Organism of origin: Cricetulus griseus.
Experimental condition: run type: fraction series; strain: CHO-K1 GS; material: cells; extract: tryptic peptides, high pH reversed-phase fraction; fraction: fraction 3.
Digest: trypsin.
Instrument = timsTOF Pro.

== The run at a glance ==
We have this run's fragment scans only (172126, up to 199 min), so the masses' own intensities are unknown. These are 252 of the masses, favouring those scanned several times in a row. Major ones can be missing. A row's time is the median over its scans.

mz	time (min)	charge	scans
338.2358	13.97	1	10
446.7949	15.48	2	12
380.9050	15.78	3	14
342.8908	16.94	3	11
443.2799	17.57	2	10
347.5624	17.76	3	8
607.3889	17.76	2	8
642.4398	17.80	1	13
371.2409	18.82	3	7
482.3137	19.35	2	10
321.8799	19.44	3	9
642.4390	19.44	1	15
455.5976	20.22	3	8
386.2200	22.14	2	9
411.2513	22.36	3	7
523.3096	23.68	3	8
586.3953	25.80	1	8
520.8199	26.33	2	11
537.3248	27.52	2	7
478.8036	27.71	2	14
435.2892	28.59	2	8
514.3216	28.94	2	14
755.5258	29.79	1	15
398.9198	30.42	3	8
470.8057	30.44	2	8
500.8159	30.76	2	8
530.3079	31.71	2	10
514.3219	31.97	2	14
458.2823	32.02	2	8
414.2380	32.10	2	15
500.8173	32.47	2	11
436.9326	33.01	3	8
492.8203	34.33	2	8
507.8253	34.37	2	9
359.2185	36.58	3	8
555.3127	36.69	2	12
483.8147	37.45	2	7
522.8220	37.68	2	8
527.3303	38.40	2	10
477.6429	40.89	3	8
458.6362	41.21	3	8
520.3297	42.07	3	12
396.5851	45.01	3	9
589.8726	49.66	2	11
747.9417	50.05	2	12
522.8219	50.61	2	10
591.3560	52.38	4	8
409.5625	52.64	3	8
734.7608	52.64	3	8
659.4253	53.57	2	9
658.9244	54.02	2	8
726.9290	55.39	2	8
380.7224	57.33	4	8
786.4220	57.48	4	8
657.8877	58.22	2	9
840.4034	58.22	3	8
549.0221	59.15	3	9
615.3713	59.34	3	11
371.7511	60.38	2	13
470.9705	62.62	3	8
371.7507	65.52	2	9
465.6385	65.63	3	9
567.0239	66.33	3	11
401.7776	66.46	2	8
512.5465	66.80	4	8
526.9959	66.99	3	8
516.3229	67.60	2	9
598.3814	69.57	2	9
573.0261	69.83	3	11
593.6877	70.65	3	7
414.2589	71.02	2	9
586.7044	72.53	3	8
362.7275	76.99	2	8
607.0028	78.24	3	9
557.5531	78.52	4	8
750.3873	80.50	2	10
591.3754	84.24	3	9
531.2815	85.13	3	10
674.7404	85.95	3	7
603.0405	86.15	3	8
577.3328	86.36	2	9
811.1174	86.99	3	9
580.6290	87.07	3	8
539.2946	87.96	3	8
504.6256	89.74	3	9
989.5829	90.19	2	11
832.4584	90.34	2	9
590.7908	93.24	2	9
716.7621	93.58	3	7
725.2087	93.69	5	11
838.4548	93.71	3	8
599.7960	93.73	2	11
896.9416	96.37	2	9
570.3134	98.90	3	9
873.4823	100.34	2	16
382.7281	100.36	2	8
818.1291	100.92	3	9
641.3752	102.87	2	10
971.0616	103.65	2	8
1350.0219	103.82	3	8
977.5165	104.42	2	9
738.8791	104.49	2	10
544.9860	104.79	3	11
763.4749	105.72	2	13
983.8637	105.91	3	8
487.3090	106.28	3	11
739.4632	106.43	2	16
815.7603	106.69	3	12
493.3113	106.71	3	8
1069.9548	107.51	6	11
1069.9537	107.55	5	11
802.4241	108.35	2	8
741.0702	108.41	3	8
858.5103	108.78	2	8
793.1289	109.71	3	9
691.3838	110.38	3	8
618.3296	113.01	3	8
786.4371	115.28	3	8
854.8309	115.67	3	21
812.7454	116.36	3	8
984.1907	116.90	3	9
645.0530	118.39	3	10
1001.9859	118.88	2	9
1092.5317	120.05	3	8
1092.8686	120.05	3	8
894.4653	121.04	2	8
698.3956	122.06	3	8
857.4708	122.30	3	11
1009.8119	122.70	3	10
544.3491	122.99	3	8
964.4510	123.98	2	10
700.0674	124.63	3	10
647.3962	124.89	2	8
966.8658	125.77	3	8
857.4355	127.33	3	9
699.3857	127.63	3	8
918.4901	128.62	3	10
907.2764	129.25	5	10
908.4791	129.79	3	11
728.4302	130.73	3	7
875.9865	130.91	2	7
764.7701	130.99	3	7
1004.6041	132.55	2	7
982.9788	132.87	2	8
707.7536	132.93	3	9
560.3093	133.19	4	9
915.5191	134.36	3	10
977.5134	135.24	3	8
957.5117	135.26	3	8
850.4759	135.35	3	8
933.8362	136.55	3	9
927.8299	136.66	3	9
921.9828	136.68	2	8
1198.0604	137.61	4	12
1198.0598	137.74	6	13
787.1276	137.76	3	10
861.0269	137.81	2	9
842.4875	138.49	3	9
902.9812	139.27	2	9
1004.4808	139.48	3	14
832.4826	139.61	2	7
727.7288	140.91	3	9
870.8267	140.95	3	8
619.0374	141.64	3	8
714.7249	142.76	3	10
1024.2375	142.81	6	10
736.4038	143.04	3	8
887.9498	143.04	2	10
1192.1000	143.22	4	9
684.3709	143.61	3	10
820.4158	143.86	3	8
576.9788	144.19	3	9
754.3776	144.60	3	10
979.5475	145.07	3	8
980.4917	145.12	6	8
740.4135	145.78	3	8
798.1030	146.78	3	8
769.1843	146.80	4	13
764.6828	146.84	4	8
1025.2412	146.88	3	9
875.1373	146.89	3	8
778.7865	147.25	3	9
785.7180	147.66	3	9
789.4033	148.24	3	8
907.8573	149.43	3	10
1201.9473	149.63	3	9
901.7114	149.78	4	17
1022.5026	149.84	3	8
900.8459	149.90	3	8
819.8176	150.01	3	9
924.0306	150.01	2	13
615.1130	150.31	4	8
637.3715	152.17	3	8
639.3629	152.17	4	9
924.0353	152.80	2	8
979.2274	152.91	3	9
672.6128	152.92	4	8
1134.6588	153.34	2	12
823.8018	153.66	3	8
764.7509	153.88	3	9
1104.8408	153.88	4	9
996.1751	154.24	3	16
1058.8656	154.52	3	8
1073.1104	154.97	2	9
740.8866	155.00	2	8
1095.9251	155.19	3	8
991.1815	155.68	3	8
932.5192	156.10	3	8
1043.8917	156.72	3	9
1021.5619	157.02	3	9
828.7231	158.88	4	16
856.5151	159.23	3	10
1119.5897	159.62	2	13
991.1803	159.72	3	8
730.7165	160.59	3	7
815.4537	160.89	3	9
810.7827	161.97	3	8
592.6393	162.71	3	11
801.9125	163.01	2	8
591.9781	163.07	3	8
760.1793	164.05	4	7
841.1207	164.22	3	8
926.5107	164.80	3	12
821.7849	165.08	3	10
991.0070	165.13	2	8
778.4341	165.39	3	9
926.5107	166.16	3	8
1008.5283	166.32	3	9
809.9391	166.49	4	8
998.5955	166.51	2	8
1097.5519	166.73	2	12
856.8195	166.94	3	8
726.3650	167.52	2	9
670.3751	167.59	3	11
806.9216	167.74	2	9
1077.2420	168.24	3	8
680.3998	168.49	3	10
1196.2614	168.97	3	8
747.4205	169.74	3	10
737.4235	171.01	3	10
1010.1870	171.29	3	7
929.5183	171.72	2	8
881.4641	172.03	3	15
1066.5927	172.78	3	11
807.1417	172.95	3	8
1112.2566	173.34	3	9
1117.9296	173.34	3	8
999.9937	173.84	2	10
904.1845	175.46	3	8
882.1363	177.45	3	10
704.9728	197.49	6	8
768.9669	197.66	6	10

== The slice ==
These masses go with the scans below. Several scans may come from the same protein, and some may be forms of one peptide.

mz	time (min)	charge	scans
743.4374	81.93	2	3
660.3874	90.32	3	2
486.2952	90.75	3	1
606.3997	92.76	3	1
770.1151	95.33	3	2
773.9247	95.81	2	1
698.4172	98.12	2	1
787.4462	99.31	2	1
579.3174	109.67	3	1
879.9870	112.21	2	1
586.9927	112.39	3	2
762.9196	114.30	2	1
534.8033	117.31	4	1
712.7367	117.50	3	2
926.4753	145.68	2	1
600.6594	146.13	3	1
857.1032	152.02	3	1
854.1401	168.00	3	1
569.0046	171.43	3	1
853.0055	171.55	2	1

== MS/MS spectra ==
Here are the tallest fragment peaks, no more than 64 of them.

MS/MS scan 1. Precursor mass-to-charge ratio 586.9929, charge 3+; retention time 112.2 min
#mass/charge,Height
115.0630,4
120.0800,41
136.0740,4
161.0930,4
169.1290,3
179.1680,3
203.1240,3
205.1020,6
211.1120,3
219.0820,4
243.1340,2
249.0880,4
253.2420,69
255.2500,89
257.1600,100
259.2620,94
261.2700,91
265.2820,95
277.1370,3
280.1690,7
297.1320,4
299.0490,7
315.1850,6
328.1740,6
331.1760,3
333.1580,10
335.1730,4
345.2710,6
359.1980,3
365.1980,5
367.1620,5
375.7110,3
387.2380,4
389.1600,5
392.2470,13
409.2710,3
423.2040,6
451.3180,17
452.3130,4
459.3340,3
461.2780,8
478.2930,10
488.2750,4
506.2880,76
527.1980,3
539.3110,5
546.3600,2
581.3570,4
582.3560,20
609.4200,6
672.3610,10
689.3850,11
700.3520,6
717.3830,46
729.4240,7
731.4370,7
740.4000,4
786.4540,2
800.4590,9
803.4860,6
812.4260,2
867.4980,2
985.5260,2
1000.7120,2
Matched peaks:
y1	451.3180
y2	582.3560
y3	729.4240
y4	800.4590
b1	392.2470
b2	506.2880
b4	717.3830
b2-H2O	488.2750
b4-NH3	700.3520
a2	478.2930
a4	689.3850
immonium F	120.0800
Candidates:
1) [+304.2071]-SNPNIEAFMK[+304.2071], probability 99%
From: Beta-hexosaminidase (H671_4g11851, A0A061I8U9)

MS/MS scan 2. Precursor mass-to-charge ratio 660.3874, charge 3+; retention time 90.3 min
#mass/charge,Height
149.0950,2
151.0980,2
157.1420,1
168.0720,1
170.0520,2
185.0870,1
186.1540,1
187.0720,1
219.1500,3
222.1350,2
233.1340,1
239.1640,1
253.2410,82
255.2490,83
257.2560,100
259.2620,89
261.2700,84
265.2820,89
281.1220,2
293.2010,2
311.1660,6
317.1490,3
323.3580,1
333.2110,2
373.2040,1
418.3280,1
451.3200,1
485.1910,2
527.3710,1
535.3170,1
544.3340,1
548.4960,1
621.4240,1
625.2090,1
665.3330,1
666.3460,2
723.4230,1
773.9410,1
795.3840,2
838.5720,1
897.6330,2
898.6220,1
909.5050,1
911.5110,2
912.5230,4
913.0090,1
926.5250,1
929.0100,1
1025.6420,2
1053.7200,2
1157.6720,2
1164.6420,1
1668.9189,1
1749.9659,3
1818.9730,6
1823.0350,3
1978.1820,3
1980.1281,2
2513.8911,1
Matched peaks:
y1	451.3200
y4	1053.7200
y4 2+	527.3710
b3	666.3460
b4	795.3840
Candidates:
1) [+304.2071]-TEMEMGLK[+304.2071]K[+304.2071], probability 90%
From: hexokinase (Hk1, A0A8C2LWA1)

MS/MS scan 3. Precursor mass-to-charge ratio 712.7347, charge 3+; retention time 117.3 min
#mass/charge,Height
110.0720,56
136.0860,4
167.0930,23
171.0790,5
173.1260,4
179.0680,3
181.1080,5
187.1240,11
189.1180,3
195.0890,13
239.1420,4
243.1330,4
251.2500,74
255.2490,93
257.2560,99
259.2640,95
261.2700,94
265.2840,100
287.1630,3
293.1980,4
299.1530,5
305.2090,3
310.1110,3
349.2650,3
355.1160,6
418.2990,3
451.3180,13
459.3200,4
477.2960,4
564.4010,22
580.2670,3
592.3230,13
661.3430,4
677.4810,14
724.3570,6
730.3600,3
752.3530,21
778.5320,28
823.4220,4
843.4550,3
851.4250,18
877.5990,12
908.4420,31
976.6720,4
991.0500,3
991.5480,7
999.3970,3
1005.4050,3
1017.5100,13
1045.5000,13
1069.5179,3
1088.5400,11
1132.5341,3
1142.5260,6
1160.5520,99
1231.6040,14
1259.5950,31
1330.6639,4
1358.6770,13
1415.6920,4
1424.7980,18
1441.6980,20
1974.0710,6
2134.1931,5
Matched peaks:
y1	451.3180
y2	564.4010
y3	677.4810
y4	778.5320
y5	877.5990
y6	976.6720
b2	477.2960
b3	592.3230
b4	752.3530
b5	851.4250
b6	908.4420
b7	1045.5000
b9	1259.5950
b11 2+	730.3600
b8-H2O	1142.5260
b11-H2O	1441.6980
a4	724.3570
a5	823.4220
a7	1017.5100
a9	1231.6040
int(GHD)	310.1110
immonium H	110.0720
Candidates:
1) [+304.2071]-ATDC[+57.0215]VGHDVVTLLK[+304.2071], probability 99%
From: hexokinase (Hk1, A0A8C2LWA1)

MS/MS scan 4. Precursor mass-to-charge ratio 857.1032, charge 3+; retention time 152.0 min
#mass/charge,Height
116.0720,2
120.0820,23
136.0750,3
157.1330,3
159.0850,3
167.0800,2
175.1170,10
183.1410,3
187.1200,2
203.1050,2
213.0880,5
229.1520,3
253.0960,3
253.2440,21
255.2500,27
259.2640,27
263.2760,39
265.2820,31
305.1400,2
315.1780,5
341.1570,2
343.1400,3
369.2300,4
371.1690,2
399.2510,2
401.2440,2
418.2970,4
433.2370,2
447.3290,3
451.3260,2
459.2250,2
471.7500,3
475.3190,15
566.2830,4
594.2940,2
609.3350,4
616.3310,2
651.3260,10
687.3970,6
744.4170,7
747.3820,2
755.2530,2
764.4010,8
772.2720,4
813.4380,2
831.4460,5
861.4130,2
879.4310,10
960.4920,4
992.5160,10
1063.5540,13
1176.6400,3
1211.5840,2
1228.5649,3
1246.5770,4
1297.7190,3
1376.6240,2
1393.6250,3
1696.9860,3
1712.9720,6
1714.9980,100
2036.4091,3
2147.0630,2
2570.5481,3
Matched peaks:
y1	175.1170
y5	594.2940
y6	651.3260
y7	764.4010
y8	879.4310
y9	992.5160
y10	1063.5540
y11	1176.6400
b2	475.3190
b4	687.3970
b5	744.4170
b6	831.4460
b7	960.4920
b10	1246.5770
y7-NH3	747.3820
y8-H2O	861.4130
b6-H2O	813.4380
b10-H2O	1228.5649
b11-NH3	1376.6240
a2	447.3290
immonium F	120.0820
Candidates:
1) [+304.2071]-GIPDGSENGDFLALDLGGTNFR, probability 98%
From: hexokinase (Hk1, A0A8C2LWA1)

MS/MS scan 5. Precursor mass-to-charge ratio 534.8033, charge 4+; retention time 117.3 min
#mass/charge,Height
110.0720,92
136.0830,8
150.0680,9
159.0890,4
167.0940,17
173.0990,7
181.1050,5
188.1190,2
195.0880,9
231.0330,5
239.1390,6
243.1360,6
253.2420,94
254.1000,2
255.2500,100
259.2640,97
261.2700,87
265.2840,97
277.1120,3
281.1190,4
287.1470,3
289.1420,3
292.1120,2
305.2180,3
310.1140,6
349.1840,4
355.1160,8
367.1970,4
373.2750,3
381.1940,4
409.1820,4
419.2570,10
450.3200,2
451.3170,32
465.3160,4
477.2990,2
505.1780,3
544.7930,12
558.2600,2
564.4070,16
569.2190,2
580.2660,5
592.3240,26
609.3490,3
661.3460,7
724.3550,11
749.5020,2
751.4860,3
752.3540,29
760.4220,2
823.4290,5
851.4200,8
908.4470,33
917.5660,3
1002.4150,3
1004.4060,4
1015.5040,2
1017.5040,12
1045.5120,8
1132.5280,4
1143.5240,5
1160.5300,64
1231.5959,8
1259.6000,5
The same neutral mass as scan 3, in a different charge state and at about the same time. Recurring here: scan 3's b3, b4, b5, b6, b7, b9, y1 and y2.
Matched peaks:
y1	451.3170
y2	564.4070
b2	477.2990
b3	592.3240
b4	752.3540
b5	851.4200
b6	908.4470
b7	1045.5120
b8	1160.5300
b9	1259.6000
a5	823.4290
a7	1017.5040
a9	1231.5959
int(GHD)	310.1140
int(VGHD)	409.1820
immonium H	110.0720
Candidates:
1) [+304.2071]-ATDC[+57.0215]VGHDVVTLLK[+304.2071], probability 99%
From: hexokinase (Hk1, A0A8C2LWA1)

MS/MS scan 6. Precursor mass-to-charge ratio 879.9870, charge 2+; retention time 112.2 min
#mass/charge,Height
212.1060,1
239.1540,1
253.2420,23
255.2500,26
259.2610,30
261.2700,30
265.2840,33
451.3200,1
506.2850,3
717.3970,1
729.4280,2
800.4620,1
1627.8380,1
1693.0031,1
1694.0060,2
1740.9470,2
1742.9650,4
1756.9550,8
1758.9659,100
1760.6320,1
Same neutral mass as scan 1, at another charge and at about the same time. The peaks in common include scan 1's b2, b4, y1, y3 and y4.
Matched peaks:
y1	451.3200
y3	729.4280
y4	800.4620
b2	506.2850
b4	717.3970
precursor	1758.9659
Candidates:
1) [+304.2071]-SNPNIEAFMK[+304.2071], probability 90%
From: Beta-hexosaminidase (H671_4g11851, A0A061I8U9)

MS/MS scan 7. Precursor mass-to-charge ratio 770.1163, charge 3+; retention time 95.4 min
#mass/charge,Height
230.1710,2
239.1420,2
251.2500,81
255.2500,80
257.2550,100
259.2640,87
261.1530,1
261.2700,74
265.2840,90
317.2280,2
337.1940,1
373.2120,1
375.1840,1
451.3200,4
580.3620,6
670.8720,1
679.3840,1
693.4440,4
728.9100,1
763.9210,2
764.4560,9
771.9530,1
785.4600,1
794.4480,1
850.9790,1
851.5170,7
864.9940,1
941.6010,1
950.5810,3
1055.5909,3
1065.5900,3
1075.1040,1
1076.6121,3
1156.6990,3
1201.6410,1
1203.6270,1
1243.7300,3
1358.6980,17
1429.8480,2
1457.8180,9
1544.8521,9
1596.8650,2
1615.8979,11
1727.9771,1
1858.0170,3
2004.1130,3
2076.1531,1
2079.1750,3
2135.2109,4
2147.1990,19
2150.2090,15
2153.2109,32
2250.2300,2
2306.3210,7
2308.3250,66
Matched peaks:
y1	451.3200
y2	580.3620
y3	693.4440
y5	851.5170
y6	950.5810
b3	941.6010
b5	1156.6990
b6	1243.7300
b8	1457.8180
b9	1544.8521
b10	1615.8979
b11 2+	864.9940
b12	1858.0170
b7-H2O 2+	670.8720
b9-H2O 2+	763.9210
precursor	2308.3250
Candidates:
1) [+304.2071]-GK[+304.2071]FNTSDVSAIEK[+304.2071], probability 90%
From: hexokinase (Hk1, A0A8C2LWA1)

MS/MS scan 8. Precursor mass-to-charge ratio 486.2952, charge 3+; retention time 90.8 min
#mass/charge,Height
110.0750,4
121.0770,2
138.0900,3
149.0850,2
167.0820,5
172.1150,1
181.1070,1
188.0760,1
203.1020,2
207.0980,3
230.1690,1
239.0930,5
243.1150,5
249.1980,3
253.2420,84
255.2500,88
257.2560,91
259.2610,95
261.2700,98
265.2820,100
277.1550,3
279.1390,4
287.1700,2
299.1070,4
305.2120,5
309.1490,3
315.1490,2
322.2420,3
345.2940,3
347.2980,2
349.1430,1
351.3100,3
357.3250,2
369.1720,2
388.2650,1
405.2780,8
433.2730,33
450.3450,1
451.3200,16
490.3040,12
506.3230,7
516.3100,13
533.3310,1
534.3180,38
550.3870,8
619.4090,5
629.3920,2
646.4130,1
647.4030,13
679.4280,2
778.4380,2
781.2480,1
Matched peaks:
y1	451.3200
y2	550.3870
y3	679.4280
b1	433.2730
b2	534.3180
b3	647.4030
b4	778.4380
b2-H2O	516.3100
b3-H2O	629.3920
a1	405.2780
a2	506.3230
a3	619.4090
intact tag	305.2120
Candidates:
1) [+304.2071]-QTLMEVK[+304.2071], probability 99%
From: hexokinase (Hk1, A0A8C2LWA1)

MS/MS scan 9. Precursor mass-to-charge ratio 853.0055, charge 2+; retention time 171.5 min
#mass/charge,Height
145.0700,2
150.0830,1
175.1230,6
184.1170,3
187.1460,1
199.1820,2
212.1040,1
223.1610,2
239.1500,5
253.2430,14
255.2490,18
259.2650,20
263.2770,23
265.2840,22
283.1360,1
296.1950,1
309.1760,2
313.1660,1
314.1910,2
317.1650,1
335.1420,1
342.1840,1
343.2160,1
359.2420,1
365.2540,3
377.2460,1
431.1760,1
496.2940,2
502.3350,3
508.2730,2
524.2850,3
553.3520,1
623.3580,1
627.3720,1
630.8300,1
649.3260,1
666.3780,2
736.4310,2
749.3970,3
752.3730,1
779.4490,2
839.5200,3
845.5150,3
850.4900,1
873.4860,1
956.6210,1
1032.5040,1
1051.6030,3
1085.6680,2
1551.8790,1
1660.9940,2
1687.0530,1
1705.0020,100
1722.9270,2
Matched peaks:
y4	502.3350
y8	956.6210
y9	1085.6680
b4	749.3970
precursor	1705.0020
Candidates:
1) [+304.2071]-LSDEILIDILTR, probability 90%
From: hexokinase (Hk1, A0A8C2LWA1)

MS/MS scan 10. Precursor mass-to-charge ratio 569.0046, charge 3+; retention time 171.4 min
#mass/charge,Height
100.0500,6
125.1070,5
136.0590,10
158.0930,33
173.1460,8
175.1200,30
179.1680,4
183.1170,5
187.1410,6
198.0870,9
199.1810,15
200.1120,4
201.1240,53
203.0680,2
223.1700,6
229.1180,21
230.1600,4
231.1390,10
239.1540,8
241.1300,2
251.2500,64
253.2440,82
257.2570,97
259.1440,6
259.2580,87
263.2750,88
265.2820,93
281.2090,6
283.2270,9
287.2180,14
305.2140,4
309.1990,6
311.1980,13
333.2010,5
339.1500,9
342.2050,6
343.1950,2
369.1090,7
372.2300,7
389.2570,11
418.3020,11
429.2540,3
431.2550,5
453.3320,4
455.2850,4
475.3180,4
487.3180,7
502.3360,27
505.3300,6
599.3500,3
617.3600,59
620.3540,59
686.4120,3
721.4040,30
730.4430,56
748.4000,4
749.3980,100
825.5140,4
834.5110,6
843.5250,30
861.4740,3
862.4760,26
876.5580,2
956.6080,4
Same neutral mass as scan 9, in a different charge state and at about the same time. Recurring here: scan 9's b4, y4 and y8.
Matched peaks:
y1	175.1200
y3	389.2570
y4	502.3360
y5	617.3600
y6	730.4430
y7	843.5250
y8	956.6080
b1	418.3020
b2	505.3300
b3	620.3540
b4	749.3980
b5	862.4760
y1-NH3	158.0930
y2-NH3	259.1440
y3-NH3	372.2300
y5-H2O	599.3500
y7-H2O	825.5140
b2-H2O	487.3180
a4	721.4040
int(ILID)	455.2850
intact tag	305.2140
Candidates:
1) [+304.2071]-LSDEILIDILTR, probability 99%
From: hexokinase (Hk1, A0A8C2LWA1)

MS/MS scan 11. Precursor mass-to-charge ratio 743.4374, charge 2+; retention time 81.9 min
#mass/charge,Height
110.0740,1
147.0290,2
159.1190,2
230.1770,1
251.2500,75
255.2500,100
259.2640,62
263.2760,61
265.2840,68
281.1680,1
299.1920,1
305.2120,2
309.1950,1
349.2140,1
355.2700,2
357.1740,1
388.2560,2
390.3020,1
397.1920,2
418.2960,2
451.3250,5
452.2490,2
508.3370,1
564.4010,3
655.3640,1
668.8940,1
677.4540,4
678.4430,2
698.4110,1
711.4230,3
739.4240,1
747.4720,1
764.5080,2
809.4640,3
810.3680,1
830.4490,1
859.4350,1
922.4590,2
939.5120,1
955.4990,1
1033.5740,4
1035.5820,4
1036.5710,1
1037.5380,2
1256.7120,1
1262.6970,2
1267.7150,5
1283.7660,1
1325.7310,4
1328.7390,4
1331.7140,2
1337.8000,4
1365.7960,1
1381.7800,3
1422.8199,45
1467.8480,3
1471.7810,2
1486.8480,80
Matched peaks:
y1	451.3250
y2	508.3370
y5	739.4240
y7	955.4990
b1	418.2960
b4	747.4720
b8	1035.5820
a1	390.3020
intact tag	305.2120
Candidates:
1) [+304.2071]-LLSESGSGK[+304.2071], probability 30%
2) [+304.2071]-LM[+15.9949]DQNLK[+304.2071], probability 10%
From: hexokinase (Hk1, A0A8C2LWA1), if the peptide is right

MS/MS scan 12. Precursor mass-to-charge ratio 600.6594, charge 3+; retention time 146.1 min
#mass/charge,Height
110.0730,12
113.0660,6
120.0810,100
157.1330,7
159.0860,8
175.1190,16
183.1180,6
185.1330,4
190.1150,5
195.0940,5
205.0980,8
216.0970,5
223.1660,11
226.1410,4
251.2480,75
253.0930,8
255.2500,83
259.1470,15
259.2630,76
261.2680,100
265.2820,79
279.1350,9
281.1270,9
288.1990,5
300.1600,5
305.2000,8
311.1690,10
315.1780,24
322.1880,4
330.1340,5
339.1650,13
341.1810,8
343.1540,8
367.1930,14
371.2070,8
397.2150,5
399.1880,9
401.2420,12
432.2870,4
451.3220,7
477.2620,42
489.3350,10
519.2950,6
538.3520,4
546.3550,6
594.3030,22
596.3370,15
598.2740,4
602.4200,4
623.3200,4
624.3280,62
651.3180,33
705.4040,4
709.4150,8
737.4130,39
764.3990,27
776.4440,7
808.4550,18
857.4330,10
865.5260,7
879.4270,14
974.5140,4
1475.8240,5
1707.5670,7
Compared with scan 4, the neutral mass is about 769.33 Da lighter. Recurring here: scan 4's y1, y5, y6, y7 and y8.
Matched peaks:
y1	175.1190
y2	322.1880
y5	594.3030
y6	651.3180
y7	764.3990
y8	879.4270
b2	477.2620
b3	624.3280
b4	737.4130
b5	808.4550
y9-H2O	974.5140
a3	596.3370
a4	709.4150
int(GGT)	216.0970
immonium F	120.0810
Candidates:
1) [+304.2071]-GDFLALDLGGTNFR, probability 99%
From: hexokinase (Hk1, A0A8C2LWA1)

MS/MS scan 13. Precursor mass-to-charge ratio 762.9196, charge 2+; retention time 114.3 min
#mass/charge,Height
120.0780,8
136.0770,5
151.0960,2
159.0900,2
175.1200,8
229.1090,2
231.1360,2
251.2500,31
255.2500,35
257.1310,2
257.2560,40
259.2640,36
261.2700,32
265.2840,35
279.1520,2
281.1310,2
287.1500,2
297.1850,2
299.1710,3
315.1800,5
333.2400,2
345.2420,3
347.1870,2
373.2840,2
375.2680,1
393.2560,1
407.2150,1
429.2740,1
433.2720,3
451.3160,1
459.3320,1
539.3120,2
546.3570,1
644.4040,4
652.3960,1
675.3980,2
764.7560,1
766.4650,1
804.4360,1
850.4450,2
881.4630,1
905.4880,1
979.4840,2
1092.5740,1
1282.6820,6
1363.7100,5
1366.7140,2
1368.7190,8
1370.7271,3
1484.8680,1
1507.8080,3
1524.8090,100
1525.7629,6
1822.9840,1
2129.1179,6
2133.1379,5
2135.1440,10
Matched peaks:
y1	175.1200
y7	850.4450
y8	979.4840
y9	1092.5740
b1	433.2720
b2	546.3570
b3	675.3980
b4	804.4360
b5	905.4880
immonium F	120.0780
Candidates:
1) [+304.2071]-QIEETLANFR, probability 90%
From: hexokinase (Hk1, A0A8C2LWA1)

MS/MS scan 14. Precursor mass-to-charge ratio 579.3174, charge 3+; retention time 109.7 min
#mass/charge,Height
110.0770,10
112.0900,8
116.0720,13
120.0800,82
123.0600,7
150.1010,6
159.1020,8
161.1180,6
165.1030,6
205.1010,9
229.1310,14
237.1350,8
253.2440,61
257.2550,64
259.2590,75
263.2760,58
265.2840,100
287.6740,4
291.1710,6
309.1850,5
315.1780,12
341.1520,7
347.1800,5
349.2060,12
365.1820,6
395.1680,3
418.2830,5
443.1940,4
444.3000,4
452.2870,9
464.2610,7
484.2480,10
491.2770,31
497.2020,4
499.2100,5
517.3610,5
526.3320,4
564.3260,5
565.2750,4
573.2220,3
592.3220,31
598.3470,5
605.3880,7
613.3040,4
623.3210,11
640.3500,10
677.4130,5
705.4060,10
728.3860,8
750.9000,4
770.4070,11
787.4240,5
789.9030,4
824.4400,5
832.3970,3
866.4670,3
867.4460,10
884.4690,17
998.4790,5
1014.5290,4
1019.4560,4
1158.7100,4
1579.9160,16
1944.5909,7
Matched peaks:
y5	640.3500
y6	787.4240
y7	884.4690
b2	491.2770
b3	592.3220
b4	705.4060
y5-NH3	623.3210
y7-H2O	866.4670
y7-NH3	867.4460
a3	564.3260
a4	677.4130
int(PFPDR)	613.3040
immonium F	120.0800
Candidates:
1) [+304.2071]-ADTIFPFPDRPR, probability 99%
From: Cytoplasmic polyadenylation element binding protein 4 (Cpeb4, A0A8C2QMP1)

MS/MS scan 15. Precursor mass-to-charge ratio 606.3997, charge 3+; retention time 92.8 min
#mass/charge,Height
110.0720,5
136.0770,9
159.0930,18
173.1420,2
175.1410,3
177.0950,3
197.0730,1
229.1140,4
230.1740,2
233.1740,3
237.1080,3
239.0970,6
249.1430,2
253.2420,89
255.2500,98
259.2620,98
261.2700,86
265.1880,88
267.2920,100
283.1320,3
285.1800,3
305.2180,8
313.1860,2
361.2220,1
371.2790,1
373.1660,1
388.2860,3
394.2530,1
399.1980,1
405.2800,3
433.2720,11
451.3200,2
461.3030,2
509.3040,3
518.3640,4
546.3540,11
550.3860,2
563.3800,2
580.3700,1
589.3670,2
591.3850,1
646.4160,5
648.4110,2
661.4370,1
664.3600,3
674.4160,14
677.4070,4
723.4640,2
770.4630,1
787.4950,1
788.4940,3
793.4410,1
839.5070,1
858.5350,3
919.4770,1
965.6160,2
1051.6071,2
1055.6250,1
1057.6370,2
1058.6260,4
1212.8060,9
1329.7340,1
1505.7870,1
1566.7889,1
Matched peaks:
y1	451.3200
b1	433.2720
b2	546.3540
b4	787.4950
b4-NH3	770.4630
a1	405.2800
a2	518.3640
Candidates:
1) [+304.2071]-QLLQK[+304.2071]FK[+304.2071], probability 55%
From: Ras association domain-containing protein 6 (Rassf6, A0A9J7HDQ1), if the peptide is right

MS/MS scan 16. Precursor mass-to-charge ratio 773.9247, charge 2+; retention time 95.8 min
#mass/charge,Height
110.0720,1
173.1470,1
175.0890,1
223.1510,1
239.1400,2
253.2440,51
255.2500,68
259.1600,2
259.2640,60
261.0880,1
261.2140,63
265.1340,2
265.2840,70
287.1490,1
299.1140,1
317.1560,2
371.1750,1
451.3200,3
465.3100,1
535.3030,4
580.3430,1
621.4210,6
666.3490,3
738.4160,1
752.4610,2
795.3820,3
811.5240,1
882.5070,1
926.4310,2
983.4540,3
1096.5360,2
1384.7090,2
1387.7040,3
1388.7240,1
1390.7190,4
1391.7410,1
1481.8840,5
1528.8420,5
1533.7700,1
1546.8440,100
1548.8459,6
Relative to scan 2, this peptide measures about 432.31 Da lighter. Recurring here: scan 2's b3, b4 and y1. Moved by the same mass: that scan's y4 to 621.4210 (y3 here).
Matched peaks:
y1	451.3200
y3	621.4210
y4	752.4610
b2	535.3030
b3	666.3490
b4	795.3820
b5	926.4310
b6	983.4540
b7	1096.5360
precursor	1546.8440
Candidates:
1) [+304.2071]-TEMEMGLK[+304.2071], probability 90%
From: hexokinase (Hk1, A0A8C2LWA1)

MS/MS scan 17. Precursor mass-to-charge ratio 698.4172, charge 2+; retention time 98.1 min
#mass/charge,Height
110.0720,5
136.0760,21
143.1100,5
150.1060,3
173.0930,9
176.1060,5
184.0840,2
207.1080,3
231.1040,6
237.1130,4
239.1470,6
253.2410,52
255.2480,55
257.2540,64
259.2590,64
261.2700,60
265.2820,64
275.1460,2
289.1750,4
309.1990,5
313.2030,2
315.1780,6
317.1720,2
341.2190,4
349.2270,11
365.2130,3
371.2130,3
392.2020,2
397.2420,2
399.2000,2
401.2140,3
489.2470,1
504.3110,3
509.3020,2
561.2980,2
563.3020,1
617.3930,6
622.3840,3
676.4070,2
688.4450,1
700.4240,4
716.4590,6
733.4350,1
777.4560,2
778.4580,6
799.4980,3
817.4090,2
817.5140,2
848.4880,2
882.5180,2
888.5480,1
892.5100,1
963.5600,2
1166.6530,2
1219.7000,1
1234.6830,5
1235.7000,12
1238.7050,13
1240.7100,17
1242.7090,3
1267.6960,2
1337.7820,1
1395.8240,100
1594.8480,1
Matched peaks:
y8	892.5100
y9	963.5600
b3	504.3110
b4	617.3930
b5	716.4590
b6	817.5140
b7	888.5480
b6-H2O	799.4980
precursor	1395.8240
immonium Y	136.0760
Candidates:
1) [+304.2071]-GAALVTAVAYR, probability 90%
From: hexokinase (Hk1, A0A8C2LWA1)

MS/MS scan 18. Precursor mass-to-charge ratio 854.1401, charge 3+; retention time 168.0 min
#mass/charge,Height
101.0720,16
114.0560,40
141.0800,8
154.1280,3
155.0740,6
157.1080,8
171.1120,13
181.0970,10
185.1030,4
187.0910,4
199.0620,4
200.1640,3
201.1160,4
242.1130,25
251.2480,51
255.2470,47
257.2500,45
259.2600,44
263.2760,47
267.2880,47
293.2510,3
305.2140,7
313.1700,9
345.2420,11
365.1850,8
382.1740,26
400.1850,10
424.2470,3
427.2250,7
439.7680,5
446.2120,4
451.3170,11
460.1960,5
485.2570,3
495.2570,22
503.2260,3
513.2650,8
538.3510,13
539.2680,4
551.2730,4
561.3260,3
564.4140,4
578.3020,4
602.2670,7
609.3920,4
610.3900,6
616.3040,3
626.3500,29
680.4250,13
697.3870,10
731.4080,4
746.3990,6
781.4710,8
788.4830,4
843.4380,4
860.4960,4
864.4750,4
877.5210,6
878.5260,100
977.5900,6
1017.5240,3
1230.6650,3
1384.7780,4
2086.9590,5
Matched peaks:
y1	451.3170
y2	538.3510
y3	609.3920
y4	680.4250
y5	781.4710
y6	878.5260
y6 2+	439.7680
y7	977.5900
b1	114.0560
b2	242.1130
b4	400.1850
b5	513.2650
b6	626.3500
b7	697.3870
b4-H2O	382.1740
b5-H2O	495.2570
immonium Q	101.0720
intact tag	305.2140
Candidates:
1) [+42.0106]-AQASLLAC[+57.0215]EGLAGVSLVPTAASK[+304.2071], probability 99%
From: Zinc finger protein 740 (Znf740, G3HV56)

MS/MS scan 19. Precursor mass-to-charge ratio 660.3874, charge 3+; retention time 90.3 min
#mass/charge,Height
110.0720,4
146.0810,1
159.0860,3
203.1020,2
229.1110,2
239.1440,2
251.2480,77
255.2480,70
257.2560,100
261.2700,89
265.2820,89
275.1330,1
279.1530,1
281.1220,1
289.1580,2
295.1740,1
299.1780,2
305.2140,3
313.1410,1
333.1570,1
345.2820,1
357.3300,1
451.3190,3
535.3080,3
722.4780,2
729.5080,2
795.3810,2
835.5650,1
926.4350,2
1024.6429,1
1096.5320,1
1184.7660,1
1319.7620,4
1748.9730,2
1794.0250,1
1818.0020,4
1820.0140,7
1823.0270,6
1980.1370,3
Against scan 16, the neutral mass is about 432.31 Da heavier. The peaks in common include scan 16's b2, b4, b5, b7 and y1. Shifted by that mass: that scan's y4 to 1184.7660 (y5 here).
Matched peaks:
y1	451.3190
y5	1184.7660
b2	535.3080
b4	795.3810
b5	926.4350
b7	1096.5320
intact tag	305.2140
Candidates:
1) [+304.2071]-TEMEMGLK[+304.2071]K[+304.2071], probability 90%
From: hexokinase (Hk1, A0A8C2LWA1)

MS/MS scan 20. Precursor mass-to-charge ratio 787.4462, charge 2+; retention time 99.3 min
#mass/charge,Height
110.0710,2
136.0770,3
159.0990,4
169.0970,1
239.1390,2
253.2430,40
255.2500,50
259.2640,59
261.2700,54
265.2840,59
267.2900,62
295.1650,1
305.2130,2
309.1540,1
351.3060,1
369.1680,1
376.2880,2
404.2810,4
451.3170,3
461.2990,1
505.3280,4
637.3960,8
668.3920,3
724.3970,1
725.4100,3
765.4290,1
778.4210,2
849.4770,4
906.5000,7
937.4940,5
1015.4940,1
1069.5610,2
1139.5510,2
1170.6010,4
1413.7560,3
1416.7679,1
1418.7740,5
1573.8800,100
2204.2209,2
Matched peaks:
y1	451.3170
y2	637.3960
y4	849.4770
y5	906.5000
y6	1069.5610
y7	1170.6010
b1	404.2810
b2	505.3280
b3	668.3920
b4	725.4100
b6	937.4940
a1	376.2880
precursor	1573.8800
immonium Y	136.0770
intact tag	305.2130
Candidates:
1) [+304.2071]-VTYGPDWK[+304.2071], probability 90%
From: Beta-hexosaminidase (H671_4g11851, A0A061I8U9)

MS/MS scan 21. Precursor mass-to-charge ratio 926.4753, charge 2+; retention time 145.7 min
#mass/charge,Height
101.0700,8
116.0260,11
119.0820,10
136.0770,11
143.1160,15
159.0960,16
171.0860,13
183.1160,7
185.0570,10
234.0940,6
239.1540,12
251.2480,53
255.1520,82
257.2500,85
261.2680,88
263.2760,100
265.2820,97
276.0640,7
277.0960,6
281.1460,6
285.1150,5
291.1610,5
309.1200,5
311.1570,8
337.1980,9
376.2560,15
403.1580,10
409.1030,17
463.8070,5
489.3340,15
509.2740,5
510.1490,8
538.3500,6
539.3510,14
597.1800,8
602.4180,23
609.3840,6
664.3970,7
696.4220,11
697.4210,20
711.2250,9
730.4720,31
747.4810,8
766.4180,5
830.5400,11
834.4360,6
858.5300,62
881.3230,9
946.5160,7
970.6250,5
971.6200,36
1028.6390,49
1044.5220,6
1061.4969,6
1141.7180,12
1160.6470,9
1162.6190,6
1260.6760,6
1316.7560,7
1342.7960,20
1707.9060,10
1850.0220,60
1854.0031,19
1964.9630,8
Matched peaks:
y3	409.1030
y4	510.1490
y5	597.1800
y6	711.2250
y8	881.3230
b1	376.2560
b2	489.3340
b3	602.4180
b4	730.4720
b5	858.5300
b6	971.6200
b7	1028.6390
b8	1141.7180
b10	1342.7960
a5	830.5400
immonium Q	101.0700
Candidates:
1) [+304.2071]-AILQQLGLNSTC[+57.0215]DD, probability 99%
From: hexokinase (Hk1, A0A8C2LWA1)

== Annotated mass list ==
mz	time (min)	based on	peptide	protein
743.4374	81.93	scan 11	[+304.2071]-LLSESGSGK[+304.2071] (only a guess)	Hk1, if the peptide is right
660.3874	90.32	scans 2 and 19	[+304.2071]-TEMEMGLK[+304.2071]K[+304.2071]	Hk1
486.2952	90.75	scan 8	[+304.2071]-QTLMEVK[+304.2071]	Hk1
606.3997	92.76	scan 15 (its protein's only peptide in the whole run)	[+304.2071]-QLLQK[+304.2071]FK[+304.2071] (uncertain)	Rassf6, if the peptide is right (rests on one peptide)
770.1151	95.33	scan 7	[+304.2071]-GK[+304.2071]FNTSDVSAIEK[+304.2071]	Hk1
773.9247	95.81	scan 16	[+304.2071]-TEMEMGLK[+304.2071]	Hk1
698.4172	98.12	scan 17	[+304.2071]-GAALVTAVAYR	Hk1
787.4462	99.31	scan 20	[+304.2071]-VTYGPDWK[+304.2071]	Beta-hexosaminidase (A0A061I8U9)
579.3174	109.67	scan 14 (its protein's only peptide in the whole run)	[+304.2071]-ADTIFPFPDRPR	Cpeb4 (rests on one peptide)
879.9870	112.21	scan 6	[+304.2071]-SNPNIEAFMK[+304.2071]	Beta-hexosaminidase (A0A061I8U9)
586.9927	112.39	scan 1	[+304.2071]-SNPNIEAFMK[+304.2071]	Beta-hexosaminidase (A0A061I8U9)
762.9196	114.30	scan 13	[+304.2071]-QIEETLANFR	Hk1
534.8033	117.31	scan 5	[+304.2071]-ATDC[+57.0215]VGHDVVTLLK[+304.2071]	Hk1
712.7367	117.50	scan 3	[+304.2071]-ATDC[+57.0215]VGHDVVTLLK[+304.2071]	Hk1
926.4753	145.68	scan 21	[+304.2071]-AILQQLGLNSTC[+57.0215]DD	Hk1
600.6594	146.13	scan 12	[+304.2071]-GDFLALDLGGTNFR	Hk1
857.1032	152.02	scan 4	[+304.2071]-GIPDGSENGDFLALDLGGTNFR	Hk1
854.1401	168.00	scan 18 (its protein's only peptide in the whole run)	[+42.0106]-AQASLLAC[+57.0215]EGLAGVSLVPTAASK[+304.2071]	Znf740 (rests on one peptide)
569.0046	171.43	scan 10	[+304.2071]-LSDEILIDILTR	Hk1
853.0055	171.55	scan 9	[+304.2071]-LSDEILIDILTR	Hk1

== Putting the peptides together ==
- Scans 1, 6 and 20: 2 peptides of Beta-hexosaminidase (H671_4g11851, A0A061I8U9). These scans cover residues 349-358 and 442-449 of its 546 residues.
- Scans 2, 3, 4, 5, 7, 8, 9, 10, 12, 13, 16, 17, 19 and 21: 11 peptides of hexokinase (Hk1, A0A8C2LWA1). These scans cover residues 33-44, 334-346, 476-486, 493-502, 506-512, 517-525, 542-563, 649-662 and 826-839 of its 941 residues. Scan 11 may belong here too.